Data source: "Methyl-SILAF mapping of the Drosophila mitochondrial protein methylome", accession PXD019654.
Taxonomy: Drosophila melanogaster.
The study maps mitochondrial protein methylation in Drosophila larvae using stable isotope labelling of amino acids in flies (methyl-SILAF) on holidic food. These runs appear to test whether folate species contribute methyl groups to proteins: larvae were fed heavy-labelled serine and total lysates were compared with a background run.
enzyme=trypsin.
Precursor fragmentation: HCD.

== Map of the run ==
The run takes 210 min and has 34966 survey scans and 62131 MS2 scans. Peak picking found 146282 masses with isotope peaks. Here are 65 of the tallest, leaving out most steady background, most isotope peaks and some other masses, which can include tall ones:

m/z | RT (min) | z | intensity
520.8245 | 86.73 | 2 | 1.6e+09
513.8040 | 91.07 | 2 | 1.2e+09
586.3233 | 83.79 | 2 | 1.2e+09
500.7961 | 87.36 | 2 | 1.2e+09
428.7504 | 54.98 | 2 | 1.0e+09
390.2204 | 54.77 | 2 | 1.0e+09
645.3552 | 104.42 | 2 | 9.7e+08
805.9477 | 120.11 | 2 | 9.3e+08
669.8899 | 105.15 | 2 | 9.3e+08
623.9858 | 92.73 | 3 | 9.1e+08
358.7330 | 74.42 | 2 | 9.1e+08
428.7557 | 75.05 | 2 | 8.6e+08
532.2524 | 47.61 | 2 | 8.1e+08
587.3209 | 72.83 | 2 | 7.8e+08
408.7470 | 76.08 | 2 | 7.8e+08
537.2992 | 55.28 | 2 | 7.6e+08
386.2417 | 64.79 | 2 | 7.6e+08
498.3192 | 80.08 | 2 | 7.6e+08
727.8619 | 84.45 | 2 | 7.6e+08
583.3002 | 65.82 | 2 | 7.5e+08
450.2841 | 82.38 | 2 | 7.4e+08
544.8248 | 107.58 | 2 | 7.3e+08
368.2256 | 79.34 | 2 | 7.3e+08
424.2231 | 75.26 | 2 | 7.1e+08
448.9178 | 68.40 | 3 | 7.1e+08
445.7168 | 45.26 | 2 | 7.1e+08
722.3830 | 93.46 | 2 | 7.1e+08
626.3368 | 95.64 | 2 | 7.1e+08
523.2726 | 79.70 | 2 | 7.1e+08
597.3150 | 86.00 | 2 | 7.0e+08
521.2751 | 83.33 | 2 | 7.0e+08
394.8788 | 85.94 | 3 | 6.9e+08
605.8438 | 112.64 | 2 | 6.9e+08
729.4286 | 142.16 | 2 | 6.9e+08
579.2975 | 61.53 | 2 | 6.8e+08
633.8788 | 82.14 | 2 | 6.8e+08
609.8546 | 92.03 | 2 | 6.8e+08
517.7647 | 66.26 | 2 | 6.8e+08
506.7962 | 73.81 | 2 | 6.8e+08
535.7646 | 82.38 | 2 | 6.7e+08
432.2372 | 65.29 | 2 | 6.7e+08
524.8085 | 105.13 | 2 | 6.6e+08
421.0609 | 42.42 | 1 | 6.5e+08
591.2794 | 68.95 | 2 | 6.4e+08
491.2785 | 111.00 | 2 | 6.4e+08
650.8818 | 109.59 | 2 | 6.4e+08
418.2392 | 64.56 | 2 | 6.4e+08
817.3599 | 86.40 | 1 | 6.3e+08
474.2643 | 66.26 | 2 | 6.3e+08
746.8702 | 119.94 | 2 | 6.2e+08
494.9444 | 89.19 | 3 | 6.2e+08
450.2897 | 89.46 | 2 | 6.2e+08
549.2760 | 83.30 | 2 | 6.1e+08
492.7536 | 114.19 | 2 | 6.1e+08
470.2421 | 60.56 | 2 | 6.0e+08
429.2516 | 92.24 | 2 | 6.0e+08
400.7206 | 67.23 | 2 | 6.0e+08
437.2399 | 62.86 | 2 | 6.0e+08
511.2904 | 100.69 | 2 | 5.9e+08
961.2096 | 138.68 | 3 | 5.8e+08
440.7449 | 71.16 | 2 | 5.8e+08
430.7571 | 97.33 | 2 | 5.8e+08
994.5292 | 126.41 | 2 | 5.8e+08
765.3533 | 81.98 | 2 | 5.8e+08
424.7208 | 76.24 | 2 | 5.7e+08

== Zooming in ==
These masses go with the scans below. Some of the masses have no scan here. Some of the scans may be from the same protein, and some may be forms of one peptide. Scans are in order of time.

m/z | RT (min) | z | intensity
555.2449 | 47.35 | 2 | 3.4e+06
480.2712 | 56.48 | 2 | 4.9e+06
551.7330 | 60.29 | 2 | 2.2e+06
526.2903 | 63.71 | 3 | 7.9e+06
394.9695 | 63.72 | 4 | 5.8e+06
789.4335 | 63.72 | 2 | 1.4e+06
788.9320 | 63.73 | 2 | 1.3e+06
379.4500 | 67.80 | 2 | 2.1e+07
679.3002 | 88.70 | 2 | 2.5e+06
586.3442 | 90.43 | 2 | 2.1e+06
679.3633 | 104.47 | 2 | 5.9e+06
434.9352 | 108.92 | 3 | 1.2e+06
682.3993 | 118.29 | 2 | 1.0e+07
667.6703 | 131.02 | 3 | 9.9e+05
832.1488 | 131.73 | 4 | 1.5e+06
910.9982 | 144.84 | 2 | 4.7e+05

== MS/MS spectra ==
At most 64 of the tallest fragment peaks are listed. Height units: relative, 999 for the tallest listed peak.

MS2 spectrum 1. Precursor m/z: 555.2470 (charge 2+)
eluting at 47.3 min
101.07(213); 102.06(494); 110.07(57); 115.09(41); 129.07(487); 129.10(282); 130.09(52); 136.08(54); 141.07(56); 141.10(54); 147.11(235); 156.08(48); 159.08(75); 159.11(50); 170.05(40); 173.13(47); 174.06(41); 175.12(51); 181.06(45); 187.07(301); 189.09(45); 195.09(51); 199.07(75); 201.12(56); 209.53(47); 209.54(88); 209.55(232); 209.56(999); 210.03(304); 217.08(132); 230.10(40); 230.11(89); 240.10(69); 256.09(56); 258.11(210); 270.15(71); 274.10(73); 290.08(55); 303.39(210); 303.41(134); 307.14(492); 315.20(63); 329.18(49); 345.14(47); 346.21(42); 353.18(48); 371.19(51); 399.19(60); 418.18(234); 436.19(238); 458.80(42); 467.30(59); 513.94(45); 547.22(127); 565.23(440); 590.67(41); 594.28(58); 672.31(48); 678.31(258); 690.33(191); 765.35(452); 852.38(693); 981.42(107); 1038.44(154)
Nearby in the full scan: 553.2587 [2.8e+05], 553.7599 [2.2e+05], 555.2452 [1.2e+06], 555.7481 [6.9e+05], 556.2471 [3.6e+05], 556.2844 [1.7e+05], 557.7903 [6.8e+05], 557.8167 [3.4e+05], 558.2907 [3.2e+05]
Possible identities: {"AGESSLEEC(+57.02)K": 0.99}
Marked peaks: 101.07 [a2+], 102.06 [immonium E], 129.07 [b2+], 129.10 [y1-H2O+], 130.09 [y1-NH3+], 147.11 [y1+], 159.08 [int(GE-CO)], 173.13 [int(SL-CO)], 187.07 [int(GE)], 189.09 [int(ES-CO)], 199.07 [int(ES-H2O)], 201.12 [int(SL)], 217.08 [int(ES)], 230.11 [a3+], 240.10 [b3-H2O+], 256.09 [int(GES-H2O)], 258.11 [b3+], 274.10 [int(GES)], 290.08 [int(EC(+57.02))], 307.14 [y2+], 345.14 [b4+], 418.18 [y3-H2O+], 436.19 [y3+], 547.22 [y4-H2O+], 565.23 [y4+], 678.31 [y5+], 765.35 [y6+], 852.38 [y7+], 981.42 [y8+], 1038.44 [y9+]

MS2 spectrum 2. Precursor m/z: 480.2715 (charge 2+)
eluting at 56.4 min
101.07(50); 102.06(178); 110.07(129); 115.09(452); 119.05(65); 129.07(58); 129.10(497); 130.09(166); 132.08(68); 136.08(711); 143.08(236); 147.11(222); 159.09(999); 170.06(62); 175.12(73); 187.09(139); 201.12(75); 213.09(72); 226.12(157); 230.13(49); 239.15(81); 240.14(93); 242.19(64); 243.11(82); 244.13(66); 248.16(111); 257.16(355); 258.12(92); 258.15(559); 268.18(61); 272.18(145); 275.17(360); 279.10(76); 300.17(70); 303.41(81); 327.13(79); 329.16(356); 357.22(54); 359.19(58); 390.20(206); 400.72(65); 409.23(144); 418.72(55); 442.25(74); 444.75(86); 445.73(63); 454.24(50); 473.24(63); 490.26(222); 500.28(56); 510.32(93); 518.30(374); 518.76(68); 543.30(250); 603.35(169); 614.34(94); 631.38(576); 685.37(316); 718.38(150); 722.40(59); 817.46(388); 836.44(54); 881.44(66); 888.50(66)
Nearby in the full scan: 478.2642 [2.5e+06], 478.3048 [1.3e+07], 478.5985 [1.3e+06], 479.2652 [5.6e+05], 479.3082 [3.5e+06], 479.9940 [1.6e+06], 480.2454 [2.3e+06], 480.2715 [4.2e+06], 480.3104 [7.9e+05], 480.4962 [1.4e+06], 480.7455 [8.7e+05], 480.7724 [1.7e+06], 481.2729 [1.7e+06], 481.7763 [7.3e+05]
Possible identities: {"AAWLKDQK": 0.99}
Marked peaks: 101.07 [immonium Q], 115.09 [a2+], 129.10 [y1-H2O+], 130.09 [y1-NH3+], 143.08 [b2+], 147.11 [y1+], 159.09 [immonium W], 230.13 [int(AW-CO)], 242.19 [int(LK)], 244.13 [int(KD)], 257.16 [y2-H2O+], 258.12 [int(AW)], 258.15 [y2-NH3+], 272.18 [int(WL-CO)], 275.17 [y2+], 300.17 [int(WL)], 329.16 [b3+], 357.22 [int(LKD)], 390.20 [y3+], 400.72 [y6-NH3++], 409.23 [y6++], 442.25 [b4+], 444.75 [y7++], 500.28 [y4-H2O+], 518.30 [y4+], 543.30 [int(WLKD)], 631.38 [y5+], 685.37 [b6+], 817.46 [y6+], 888.50 [y7+]
Likely also present: KRPQPDNAEYDINQTK/4 at m/z 479.99, with 248.16 [y2+], 490.26 [y4+], 510.32 [b4+], 603.35 [y5+], 718.38 [y6+], 722.40 [b6+], 836.44 [b7+], 881.44 [y7+]

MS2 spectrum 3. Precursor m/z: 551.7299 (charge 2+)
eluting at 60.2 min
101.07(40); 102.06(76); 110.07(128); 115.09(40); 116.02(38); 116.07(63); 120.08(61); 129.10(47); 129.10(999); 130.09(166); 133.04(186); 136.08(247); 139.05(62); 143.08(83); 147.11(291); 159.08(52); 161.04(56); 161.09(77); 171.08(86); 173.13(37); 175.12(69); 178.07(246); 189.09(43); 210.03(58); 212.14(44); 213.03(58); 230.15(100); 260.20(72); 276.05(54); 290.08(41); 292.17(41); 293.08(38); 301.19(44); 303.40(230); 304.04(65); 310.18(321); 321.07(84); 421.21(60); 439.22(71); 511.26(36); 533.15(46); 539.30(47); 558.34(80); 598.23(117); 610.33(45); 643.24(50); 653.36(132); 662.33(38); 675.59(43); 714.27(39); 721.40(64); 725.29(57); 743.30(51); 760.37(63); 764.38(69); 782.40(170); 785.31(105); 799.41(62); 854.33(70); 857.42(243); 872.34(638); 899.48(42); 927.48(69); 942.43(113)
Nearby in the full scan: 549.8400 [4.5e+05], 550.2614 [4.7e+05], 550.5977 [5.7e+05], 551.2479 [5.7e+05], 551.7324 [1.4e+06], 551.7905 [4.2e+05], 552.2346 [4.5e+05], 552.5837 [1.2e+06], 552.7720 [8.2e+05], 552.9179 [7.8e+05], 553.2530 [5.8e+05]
Possible identities: {"C(+57.02)C(+57.02)ETLEYK": 0.90}
Marked peaks: 102.06 [immonium E], 129.10 [y1-H2O+], 130.09 [y1-NH3+], 133.04 [a1+], 136.08 [immonium Y], 147.11 [y1+], 292.17 [y2-H2O+], 293.08 [a2+], 310.18 [y2+], 321.07 [b2+], 421.21 [y3-H2O+], 439.22 [y3+], 533.15 [b4-H2O+], 653.36 [y5+], 764.38 [y6-H2O+], 782.40 [y6+], 942.43 [y7+]

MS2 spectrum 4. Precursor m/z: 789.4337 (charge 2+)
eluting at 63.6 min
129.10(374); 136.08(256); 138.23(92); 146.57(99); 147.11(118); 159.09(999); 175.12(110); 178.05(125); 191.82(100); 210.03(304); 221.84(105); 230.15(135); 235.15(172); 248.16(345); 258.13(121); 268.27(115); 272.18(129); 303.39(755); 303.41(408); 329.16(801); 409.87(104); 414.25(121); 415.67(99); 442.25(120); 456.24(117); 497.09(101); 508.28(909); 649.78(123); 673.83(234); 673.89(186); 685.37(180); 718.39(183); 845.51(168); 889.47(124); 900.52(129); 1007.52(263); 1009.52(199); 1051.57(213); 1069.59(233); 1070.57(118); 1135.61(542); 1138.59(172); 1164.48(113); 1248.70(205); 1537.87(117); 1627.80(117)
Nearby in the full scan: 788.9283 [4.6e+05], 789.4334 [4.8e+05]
Possible identities: {"AAWLKDQKQPYTK at M+1": 0.99}
Marked peaks: 129.10 [y1-H2O+], 136.08 [immonium Y], 147.11 [y1+], 159.09 [immonium W], 230.15 [y2-H2O+], 248.16 [y2+], 258.13 [int(AW)], 329.16 [b3+], 414.25 [a4+], 442.25 [b4+], 508.28 [y4+], 685.37 [b6+], 1007.52 [y8+], 1051.57 [b9-H2O+], 1069.59 [b9+], 1135.61 [y9+], 1248.70 [y10+]

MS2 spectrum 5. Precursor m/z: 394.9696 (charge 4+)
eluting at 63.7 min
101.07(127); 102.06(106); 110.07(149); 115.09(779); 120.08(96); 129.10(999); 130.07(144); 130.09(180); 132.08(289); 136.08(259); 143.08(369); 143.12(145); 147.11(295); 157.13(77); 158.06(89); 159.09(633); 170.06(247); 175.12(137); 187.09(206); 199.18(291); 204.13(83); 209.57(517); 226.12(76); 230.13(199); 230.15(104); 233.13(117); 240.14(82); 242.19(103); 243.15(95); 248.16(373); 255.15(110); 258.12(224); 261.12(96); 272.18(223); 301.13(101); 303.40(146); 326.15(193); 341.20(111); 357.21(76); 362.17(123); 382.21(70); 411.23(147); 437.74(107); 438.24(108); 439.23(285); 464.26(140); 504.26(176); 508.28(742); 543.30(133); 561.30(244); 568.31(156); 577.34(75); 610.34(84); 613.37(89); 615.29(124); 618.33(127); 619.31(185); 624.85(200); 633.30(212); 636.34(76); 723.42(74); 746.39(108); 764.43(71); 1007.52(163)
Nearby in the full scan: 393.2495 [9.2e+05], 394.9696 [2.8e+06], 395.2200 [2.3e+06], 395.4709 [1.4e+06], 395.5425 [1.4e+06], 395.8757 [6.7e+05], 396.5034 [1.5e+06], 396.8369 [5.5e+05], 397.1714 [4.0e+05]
Compared with scan 2, this peptide measures about 617.32 Da heavier. Shared peaks include scan 2's b2+ and y1+. Shifted by that mass: scan 2's y3+ to 1007.52 (y8+ here).
Possible identities: {"AAWLKDQKQPYTK": 0.99}
Marked peaks: 101.07 [immonium Q], 115.09 [a2+], 129.10 [y1-H2O+], 130.09 [y1-NH3+], 136.08 [immonium Y], 143.08 [b2+], 147.11 [y1+], 159.09 [immonium W], 226.12 [int(QP)], 230.13 [int(AW-CO)], 230.15 [y2-H2O+], 233.13 [int(PY-CO)], 242.19 [int(LK)], 248.16 [y2+], 258.12 [int(AW)], 261.12 [int(PY)], 357.21 [int(LKD)], 362.17 [int(PYT)], 411.23 [y3+], 437.74 [y7-H2O++], 438.24 [y7-NH3++], 504.26 [y8++], 508.28 [y4+], 543.30 [int(WLKD)], 568.31 [y9++], 618.33 [y5-H2O+], 619.31 [y5-NH3+], 624.85 [y10++], 636.34 [y5+], 764.43 [y6+], 1007.52 [y8+]

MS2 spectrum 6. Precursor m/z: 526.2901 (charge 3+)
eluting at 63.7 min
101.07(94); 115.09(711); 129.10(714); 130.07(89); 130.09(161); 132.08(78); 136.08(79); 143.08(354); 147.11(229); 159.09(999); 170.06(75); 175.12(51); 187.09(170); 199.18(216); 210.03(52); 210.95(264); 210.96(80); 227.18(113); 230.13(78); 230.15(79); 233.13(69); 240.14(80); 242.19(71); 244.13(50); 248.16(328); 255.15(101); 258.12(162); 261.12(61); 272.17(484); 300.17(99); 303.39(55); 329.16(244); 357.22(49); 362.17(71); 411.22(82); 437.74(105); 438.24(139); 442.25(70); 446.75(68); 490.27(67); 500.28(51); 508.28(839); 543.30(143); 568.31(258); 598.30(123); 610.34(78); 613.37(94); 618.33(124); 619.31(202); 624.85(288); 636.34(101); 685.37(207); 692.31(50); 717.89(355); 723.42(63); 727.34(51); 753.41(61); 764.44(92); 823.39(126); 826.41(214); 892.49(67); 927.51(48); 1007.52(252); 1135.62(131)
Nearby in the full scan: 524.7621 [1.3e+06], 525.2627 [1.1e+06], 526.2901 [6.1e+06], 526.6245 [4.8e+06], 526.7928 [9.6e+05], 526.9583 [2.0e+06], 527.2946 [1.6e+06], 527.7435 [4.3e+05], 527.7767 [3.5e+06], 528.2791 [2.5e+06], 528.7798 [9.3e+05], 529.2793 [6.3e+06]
The same neutral mass as scan 5, at another charge and at about the same time. Recurring here: that scan's y2+, y3+, y4+, y5+, y6+, y8+, y9++ and y10++.
Possible identities: {"AAWLKDQKQPYTK": 0.99}
Marked peaks: 101.07 [immonium Q], 115.09 [a2+], 129.10 [y1-H2O+], 130.09 [y1-NH3+], 136.08 [immonium Y], 143.08 [b2+], 147.11 [y1+], 159.09 [immonium W], 230.13 [int(AW-CO)], 230.15 [y2-H2O+], 233.13 [int(PY-CO)], 242.19 [int(LK)], 244.13 [int(KD)], 248.16 [y2+], 258.12 [int(AW)], 261.12 [int(PY)], 272.17 [int(WL-CO)], 300.17 [int(WL)], 329.16 [b3+], 357.22 [int(LKD)], 362.17 [int(PYT)], 411.22 [y3+], 437.74 [y7-H2O++], 438.24 [y7-NH3++], 442.25 [b4+], 446.75 [y7++], 490.27 [y4-H2O+], 500.28 [int(KDQK)], 508.28 [y4+], 543.30 [int(WLKD)], 568.31 [y9++], 618.33 [y5-H2O+], 619.31 [y5-NH3+], 624.85 [y10++], 636.34 [y5+], 685.37 [b6+], 717.89 [y11++], 753.41 [y12++], 764.44 [y6+], 892.49 [y7+], 1007.52 [y8+], 1135.62 [y9+]

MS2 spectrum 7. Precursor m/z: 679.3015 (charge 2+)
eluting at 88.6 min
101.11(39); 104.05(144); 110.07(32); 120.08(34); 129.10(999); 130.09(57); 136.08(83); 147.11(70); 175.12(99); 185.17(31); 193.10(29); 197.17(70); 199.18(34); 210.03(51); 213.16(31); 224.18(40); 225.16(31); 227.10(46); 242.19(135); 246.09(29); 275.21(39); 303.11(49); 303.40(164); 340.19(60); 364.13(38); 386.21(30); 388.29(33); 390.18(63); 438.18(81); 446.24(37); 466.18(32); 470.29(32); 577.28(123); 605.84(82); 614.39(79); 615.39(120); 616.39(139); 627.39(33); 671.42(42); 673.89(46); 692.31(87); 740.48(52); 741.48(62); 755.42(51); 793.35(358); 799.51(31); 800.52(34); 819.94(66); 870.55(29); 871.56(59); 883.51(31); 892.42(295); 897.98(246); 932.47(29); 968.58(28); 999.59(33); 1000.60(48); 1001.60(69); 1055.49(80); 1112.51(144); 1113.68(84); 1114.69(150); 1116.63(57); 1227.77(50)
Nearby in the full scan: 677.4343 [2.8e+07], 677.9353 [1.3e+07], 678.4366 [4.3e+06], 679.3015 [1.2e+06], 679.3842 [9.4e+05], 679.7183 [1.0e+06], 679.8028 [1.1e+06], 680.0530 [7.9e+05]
Possible identities: {"GGMGYVTDMAAER": 0.99}
Marked peaks: 104.05 [immonium M], 136.08 [immonium Y], 175.12 [y1+], 246.09 [b3+], 303.11 [b4+], 438.18 [a5+], 446.24 [y4+], 466.18 [b5+], 577.28 [y5+], 692.31 [y6+], 793.35 [y7+], 892.42 [y8+], 1055.49 [y9+], 1112.51 [y10+]

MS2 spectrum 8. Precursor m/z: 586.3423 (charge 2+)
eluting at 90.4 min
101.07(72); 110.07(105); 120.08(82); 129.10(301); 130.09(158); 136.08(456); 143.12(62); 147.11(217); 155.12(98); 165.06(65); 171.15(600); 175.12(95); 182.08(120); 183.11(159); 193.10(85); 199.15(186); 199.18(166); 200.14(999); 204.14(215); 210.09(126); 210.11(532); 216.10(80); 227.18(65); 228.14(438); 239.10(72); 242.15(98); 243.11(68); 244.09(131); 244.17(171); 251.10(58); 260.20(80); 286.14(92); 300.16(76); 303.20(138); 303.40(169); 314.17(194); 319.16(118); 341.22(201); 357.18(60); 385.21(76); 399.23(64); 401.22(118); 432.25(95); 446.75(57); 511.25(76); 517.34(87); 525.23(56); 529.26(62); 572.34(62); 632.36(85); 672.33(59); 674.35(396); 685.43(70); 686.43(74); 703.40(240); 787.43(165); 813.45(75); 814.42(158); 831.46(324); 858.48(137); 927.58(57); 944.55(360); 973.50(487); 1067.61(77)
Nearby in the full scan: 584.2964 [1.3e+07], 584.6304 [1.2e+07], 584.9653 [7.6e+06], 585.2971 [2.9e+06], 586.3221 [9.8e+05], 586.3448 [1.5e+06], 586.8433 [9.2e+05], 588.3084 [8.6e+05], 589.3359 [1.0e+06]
Possible identities: {"NLIQADTIVGK": 0.99}
Marked peaks: 101.07 [immonium Q], 129.10 [y1-H2O+], 130.09 [y1-NH3+], 147.11 [y1+], 200.14 [a2+], 204.14 [y2+], 228.14 [b2+], 303.20 [y3+], 341.22 [b3+], 517.34 [y5+], 632.36 [y6+], 703.40 [y7+], 813.45 [y8-H2O+], 831.46 [y8+], 944.55 [y9+]

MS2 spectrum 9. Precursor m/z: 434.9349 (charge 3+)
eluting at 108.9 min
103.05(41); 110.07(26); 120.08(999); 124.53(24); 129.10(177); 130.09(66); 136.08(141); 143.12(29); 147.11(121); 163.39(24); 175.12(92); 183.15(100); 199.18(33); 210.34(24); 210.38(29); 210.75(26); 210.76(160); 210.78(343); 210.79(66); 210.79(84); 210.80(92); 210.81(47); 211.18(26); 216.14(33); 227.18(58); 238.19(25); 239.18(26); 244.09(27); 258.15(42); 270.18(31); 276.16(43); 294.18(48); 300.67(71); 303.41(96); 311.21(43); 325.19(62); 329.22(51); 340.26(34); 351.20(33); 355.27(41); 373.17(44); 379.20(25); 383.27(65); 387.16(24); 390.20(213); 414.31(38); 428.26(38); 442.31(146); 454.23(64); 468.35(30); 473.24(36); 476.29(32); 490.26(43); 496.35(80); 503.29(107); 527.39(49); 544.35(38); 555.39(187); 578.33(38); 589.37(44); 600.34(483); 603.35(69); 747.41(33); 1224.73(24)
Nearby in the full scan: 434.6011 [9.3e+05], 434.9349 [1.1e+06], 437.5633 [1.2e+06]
Possible identities: {"SKLILFPINEK at M+1": 0.99}
Marked peaks: 120.08 [immonium F], 129.10 [y1-H2O+], 130.09 [y1-NH3+], 147.11 [y1+], 199.18 [int(LI-CO)], 216.14 [b2+], 227.18 [int(LI)], 244.09 [int(NE)], 258.15 [y2-H2O+], 276.16 [y2+], 300.67 [y5++], 311.21 [b3-H2O+], 325.19 [int(PIN)], 329.22 [b3+], 340.26 [int(LIL)], 355.27 [int(KLI)], 373.17 [y3-NH3+], 390.20 [y3+], 414.31 [a4+], 442.31 [b4+], 454.23 [int(PINE)], 468.35 [int(KLIL)], 503.29 [y4+], 527.39 [a5+], 555.39 [b5+], 600.34 [y5+], 747.41 [y6+]

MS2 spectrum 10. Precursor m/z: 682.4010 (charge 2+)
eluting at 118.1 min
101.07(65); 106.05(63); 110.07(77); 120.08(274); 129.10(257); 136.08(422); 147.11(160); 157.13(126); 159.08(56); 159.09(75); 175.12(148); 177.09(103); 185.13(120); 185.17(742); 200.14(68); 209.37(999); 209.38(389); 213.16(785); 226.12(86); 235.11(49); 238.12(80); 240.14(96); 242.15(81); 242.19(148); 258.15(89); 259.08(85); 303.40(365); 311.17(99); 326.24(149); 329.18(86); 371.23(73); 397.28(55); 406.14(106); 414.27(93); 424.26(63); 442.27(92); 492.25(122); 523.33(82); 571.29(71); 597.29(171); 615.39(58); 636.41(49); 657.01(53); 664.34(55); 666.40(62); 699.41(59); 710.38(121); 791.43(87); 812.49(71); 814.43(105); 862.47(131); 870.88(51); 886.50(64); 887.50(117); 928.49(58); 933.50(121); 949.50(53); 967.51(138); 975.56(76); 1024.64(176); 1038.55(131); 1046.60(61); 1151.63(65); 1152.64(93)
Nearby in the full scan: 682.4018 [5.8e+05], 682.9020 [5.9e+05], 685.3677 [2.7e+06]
Possible identities: {"LVIAGSILKEYAS": 0.99}
Marked peaks: 106.05 [y1+], 136.08 [immonium Y], 159.08 [y2-H2O+], 177.09 [y2+], 185.17 [a2+], 213.16 [b2+], 240.14 [int(GSI-H2O)], 242.15 [int(IAG)], 258.15 [int(GSI)], 326.24 [b3+], 329.18 [int(IAGS)], 371.23 [int(LKE)], 397.28 [b4+], 492.25 [int(KEYA)], 523.33 [b6-H2O+], 597.29 [y5+], 636.41 [b7-H2O+], 710.38 [y6+], 949.50 [y9-H2O+], 967.51 [y9+], 1024.64 [b10+], 1038.55 [y10+], 1151.63 [y11+]

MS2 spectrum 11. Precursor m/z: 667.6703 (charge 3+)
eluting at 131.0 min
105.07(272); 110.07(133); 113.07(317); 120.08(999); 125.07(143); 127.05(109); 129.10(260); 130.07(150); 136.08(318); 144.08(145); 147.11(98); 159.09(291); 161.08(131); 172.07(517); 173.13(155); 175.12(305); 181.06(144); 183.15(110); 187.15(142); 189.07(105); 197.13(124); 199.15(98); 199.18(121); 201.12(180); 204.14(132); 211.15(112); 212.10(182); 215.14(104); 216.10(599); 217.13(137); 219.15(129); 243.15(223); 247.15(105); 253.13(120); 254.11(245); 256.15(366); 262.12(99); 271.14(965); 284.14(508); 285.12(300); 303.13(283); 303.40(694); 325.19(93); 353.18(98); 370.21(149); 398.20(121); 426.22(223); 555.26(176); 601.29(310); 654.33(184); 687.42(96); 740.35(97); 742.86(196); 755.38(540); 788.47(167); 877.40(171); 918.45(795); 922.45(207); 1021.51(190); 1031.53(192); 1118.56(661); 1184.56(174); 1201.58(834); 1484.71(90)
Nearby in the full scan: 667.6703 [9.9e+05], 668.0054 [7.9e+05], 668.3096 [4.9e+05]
Possible identities: {"NGVVFPWPLNHMQNYGK": 0.99}
Marked peaks: 110.07 [immonium H], 120.08 [immonium F], 129.10 [y1-H2O+], 136.08 [immonium Y], 144.08 [a2+], 147.11 [y1+], 159.09 [immonium W], 172.07 [b2+], 204.14 [y2+], 243.15 [a3+], 253.13 [b3-H2O+], 254.11 [b3-NH3+], 271.14 [b3+], 325.19 [int(PLN)], 353.18 [b4-NH3+], 370.21 [b4+], 601.29 [y10++], 740.35 [y6+], 742.86 [y12++], 877.40 [y7+], 1184.56 [y10-NH3+], 1201.58 [y10+], 1484.71 [y12+]

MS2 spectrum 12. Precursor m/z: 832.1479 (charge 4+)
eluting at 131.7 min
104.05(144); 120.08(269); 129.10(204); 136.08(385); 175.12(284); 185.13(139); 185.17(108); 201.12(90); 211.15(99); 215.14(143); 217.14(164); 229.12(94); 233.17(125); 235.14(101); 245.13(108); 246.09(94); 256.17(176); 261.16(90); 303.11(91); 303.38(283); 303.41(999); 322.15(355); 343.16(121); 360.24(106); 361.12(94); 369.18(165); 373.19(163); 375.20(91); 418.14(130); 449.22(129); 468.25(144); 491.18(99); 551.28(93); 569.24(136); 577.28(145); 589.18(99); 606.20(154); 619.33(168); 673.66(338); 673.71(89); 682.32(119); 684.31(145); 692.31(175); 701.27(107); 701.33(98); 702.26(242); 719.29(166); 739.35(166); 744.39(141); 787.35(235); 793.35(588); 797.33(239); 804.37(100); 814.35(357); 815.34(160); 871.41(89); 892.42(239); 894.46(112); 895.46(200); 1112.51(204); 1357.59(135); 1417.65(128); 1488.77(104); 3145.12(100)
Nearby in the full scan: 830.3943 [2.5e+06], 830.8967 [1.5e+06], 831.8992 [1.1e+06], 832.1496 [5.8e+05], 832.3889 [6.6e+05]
Possible identities: {"LAASEAATLC(+57.02)SHQC(+57.02)IQILGGMGYVTDMAAER at M+1": 0.90}
Marked peaks: 104.05 [immonium M], 136.08 [immonium Y], 175.12 [y1+], 185.13 [b2+], 246.09 [int(GGM)], 256.17 [b3+], 303.11 [int(GGMG)], 375.20 [y3+], 577.28 [y5+], 692.31 [y6+], 793.35 [y7+], 871.41 [b16++], 892.42 [y8+], 1112.51 [y10+], 1357.59 [y13+]

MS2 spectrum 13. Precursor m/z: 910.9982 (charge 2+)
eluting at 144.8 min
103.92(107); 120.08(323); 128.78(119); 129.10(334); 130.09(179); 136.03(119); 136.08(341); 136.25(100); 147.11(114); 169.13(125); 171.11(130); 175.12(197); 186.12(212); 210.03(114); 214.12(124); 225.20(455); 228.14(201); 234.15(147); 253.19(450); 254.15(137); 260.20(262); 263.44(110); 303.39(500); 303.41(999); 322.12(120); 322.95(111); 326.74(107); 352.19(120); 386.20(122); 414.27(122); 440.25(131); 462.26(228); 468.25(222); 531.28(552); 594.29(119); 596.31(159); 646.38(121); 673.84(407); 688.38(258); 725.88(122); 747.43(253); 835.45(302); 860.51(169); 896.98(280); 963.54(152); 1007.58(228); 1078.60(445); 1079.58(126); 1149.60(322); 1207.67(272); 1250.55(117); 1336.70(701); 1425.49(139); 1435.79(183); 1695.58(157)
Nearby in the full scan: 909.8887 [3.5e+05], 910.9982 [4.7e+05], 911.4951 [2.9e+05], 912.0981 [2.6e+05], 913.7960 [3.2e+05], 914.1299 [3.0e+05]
Possible identities: {"ASINVEEAFLTLASDIK": 0.90}
Marked peaks: 120.08 [immonium F], 129.10 [y1-H2O+], 130.09 [y1-NH3+], 147.11 [y1+], 254.15 [b3-H2O+], 260.20 [y2+], 386.20 [b4+], 462.26 [y4+], 468.25 [b5-NH3+], 596.31 [b6-H2O+], 646.38 [y6+], 747.43 [y7+], 860.51 [y8+], 1007.58 [y9+], 1078.60 [y10+], 1207.67 [y11+], 1336.70 [y12+], 1435.79 [y13+]

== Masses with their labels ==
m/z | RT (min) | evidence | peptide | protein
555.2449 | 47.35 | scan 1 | AGESSLEEC(+57.02)K | RpL13
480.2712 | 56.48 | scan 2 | AAWLKDQK | Arc42
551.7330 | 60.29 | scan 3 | C(+57.02)C(+57.02)ETLEYK | Mtx2
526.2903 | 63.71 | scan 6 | AAWLKDQKQPYTK | Arc42
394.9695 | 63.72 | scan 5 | AAWLKDQKQPYTK | Arc42
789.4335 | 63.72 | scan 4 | AAWLKDQKQPYTK at M+1 | Arc42
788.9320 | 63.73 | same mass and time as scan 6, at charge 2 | AAWLKDQKQPYTK | Arc42
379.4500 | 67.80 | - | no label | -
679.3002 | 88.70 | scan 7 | GGMGYVTDMAAER | Arc42
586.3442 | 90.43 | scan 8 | NLIQADTIVGK | Ost48
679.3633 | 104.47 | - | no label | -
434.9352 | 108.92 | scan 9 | SKLILFPINEK at M+1 | RpL13
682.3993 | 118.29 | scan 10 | LVIAGSILKEYAS | Arc42
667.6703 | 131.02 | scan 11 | NGVVFPWPLNHMQNYGK | Mtx2
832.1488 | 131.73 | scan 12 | LAASEAATLC(+57.02)SHQC(+57.02)IQILGGMGYVTDMAAER at M+1 | Arc42
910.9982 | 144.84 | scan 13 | ASINVEEAFLTLASDIK | Rab8

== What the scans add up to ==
- Scans 1 and 9: 2 peptides of Large ribosomal subunit protein eL13 (RpL13, P41126). These scans cover residues 121-131 and 135-144 of its 218 residues.
- Scans 2, 4, 5, 6, 7, 10 and 12: 5 peptides of Short-chain specific acyl-CoA dehydrogenase, mitochondrial (Arc42, Q9VDT1). These scans cover residues 324-336, 343-373 and 393-405 of its 405 residues.
- Scans 3 and 11: 2 peptides of LD33138p (Mtx2, Q9VW58). These scans cover residues 150-166 and 194-201 of its 269 residues.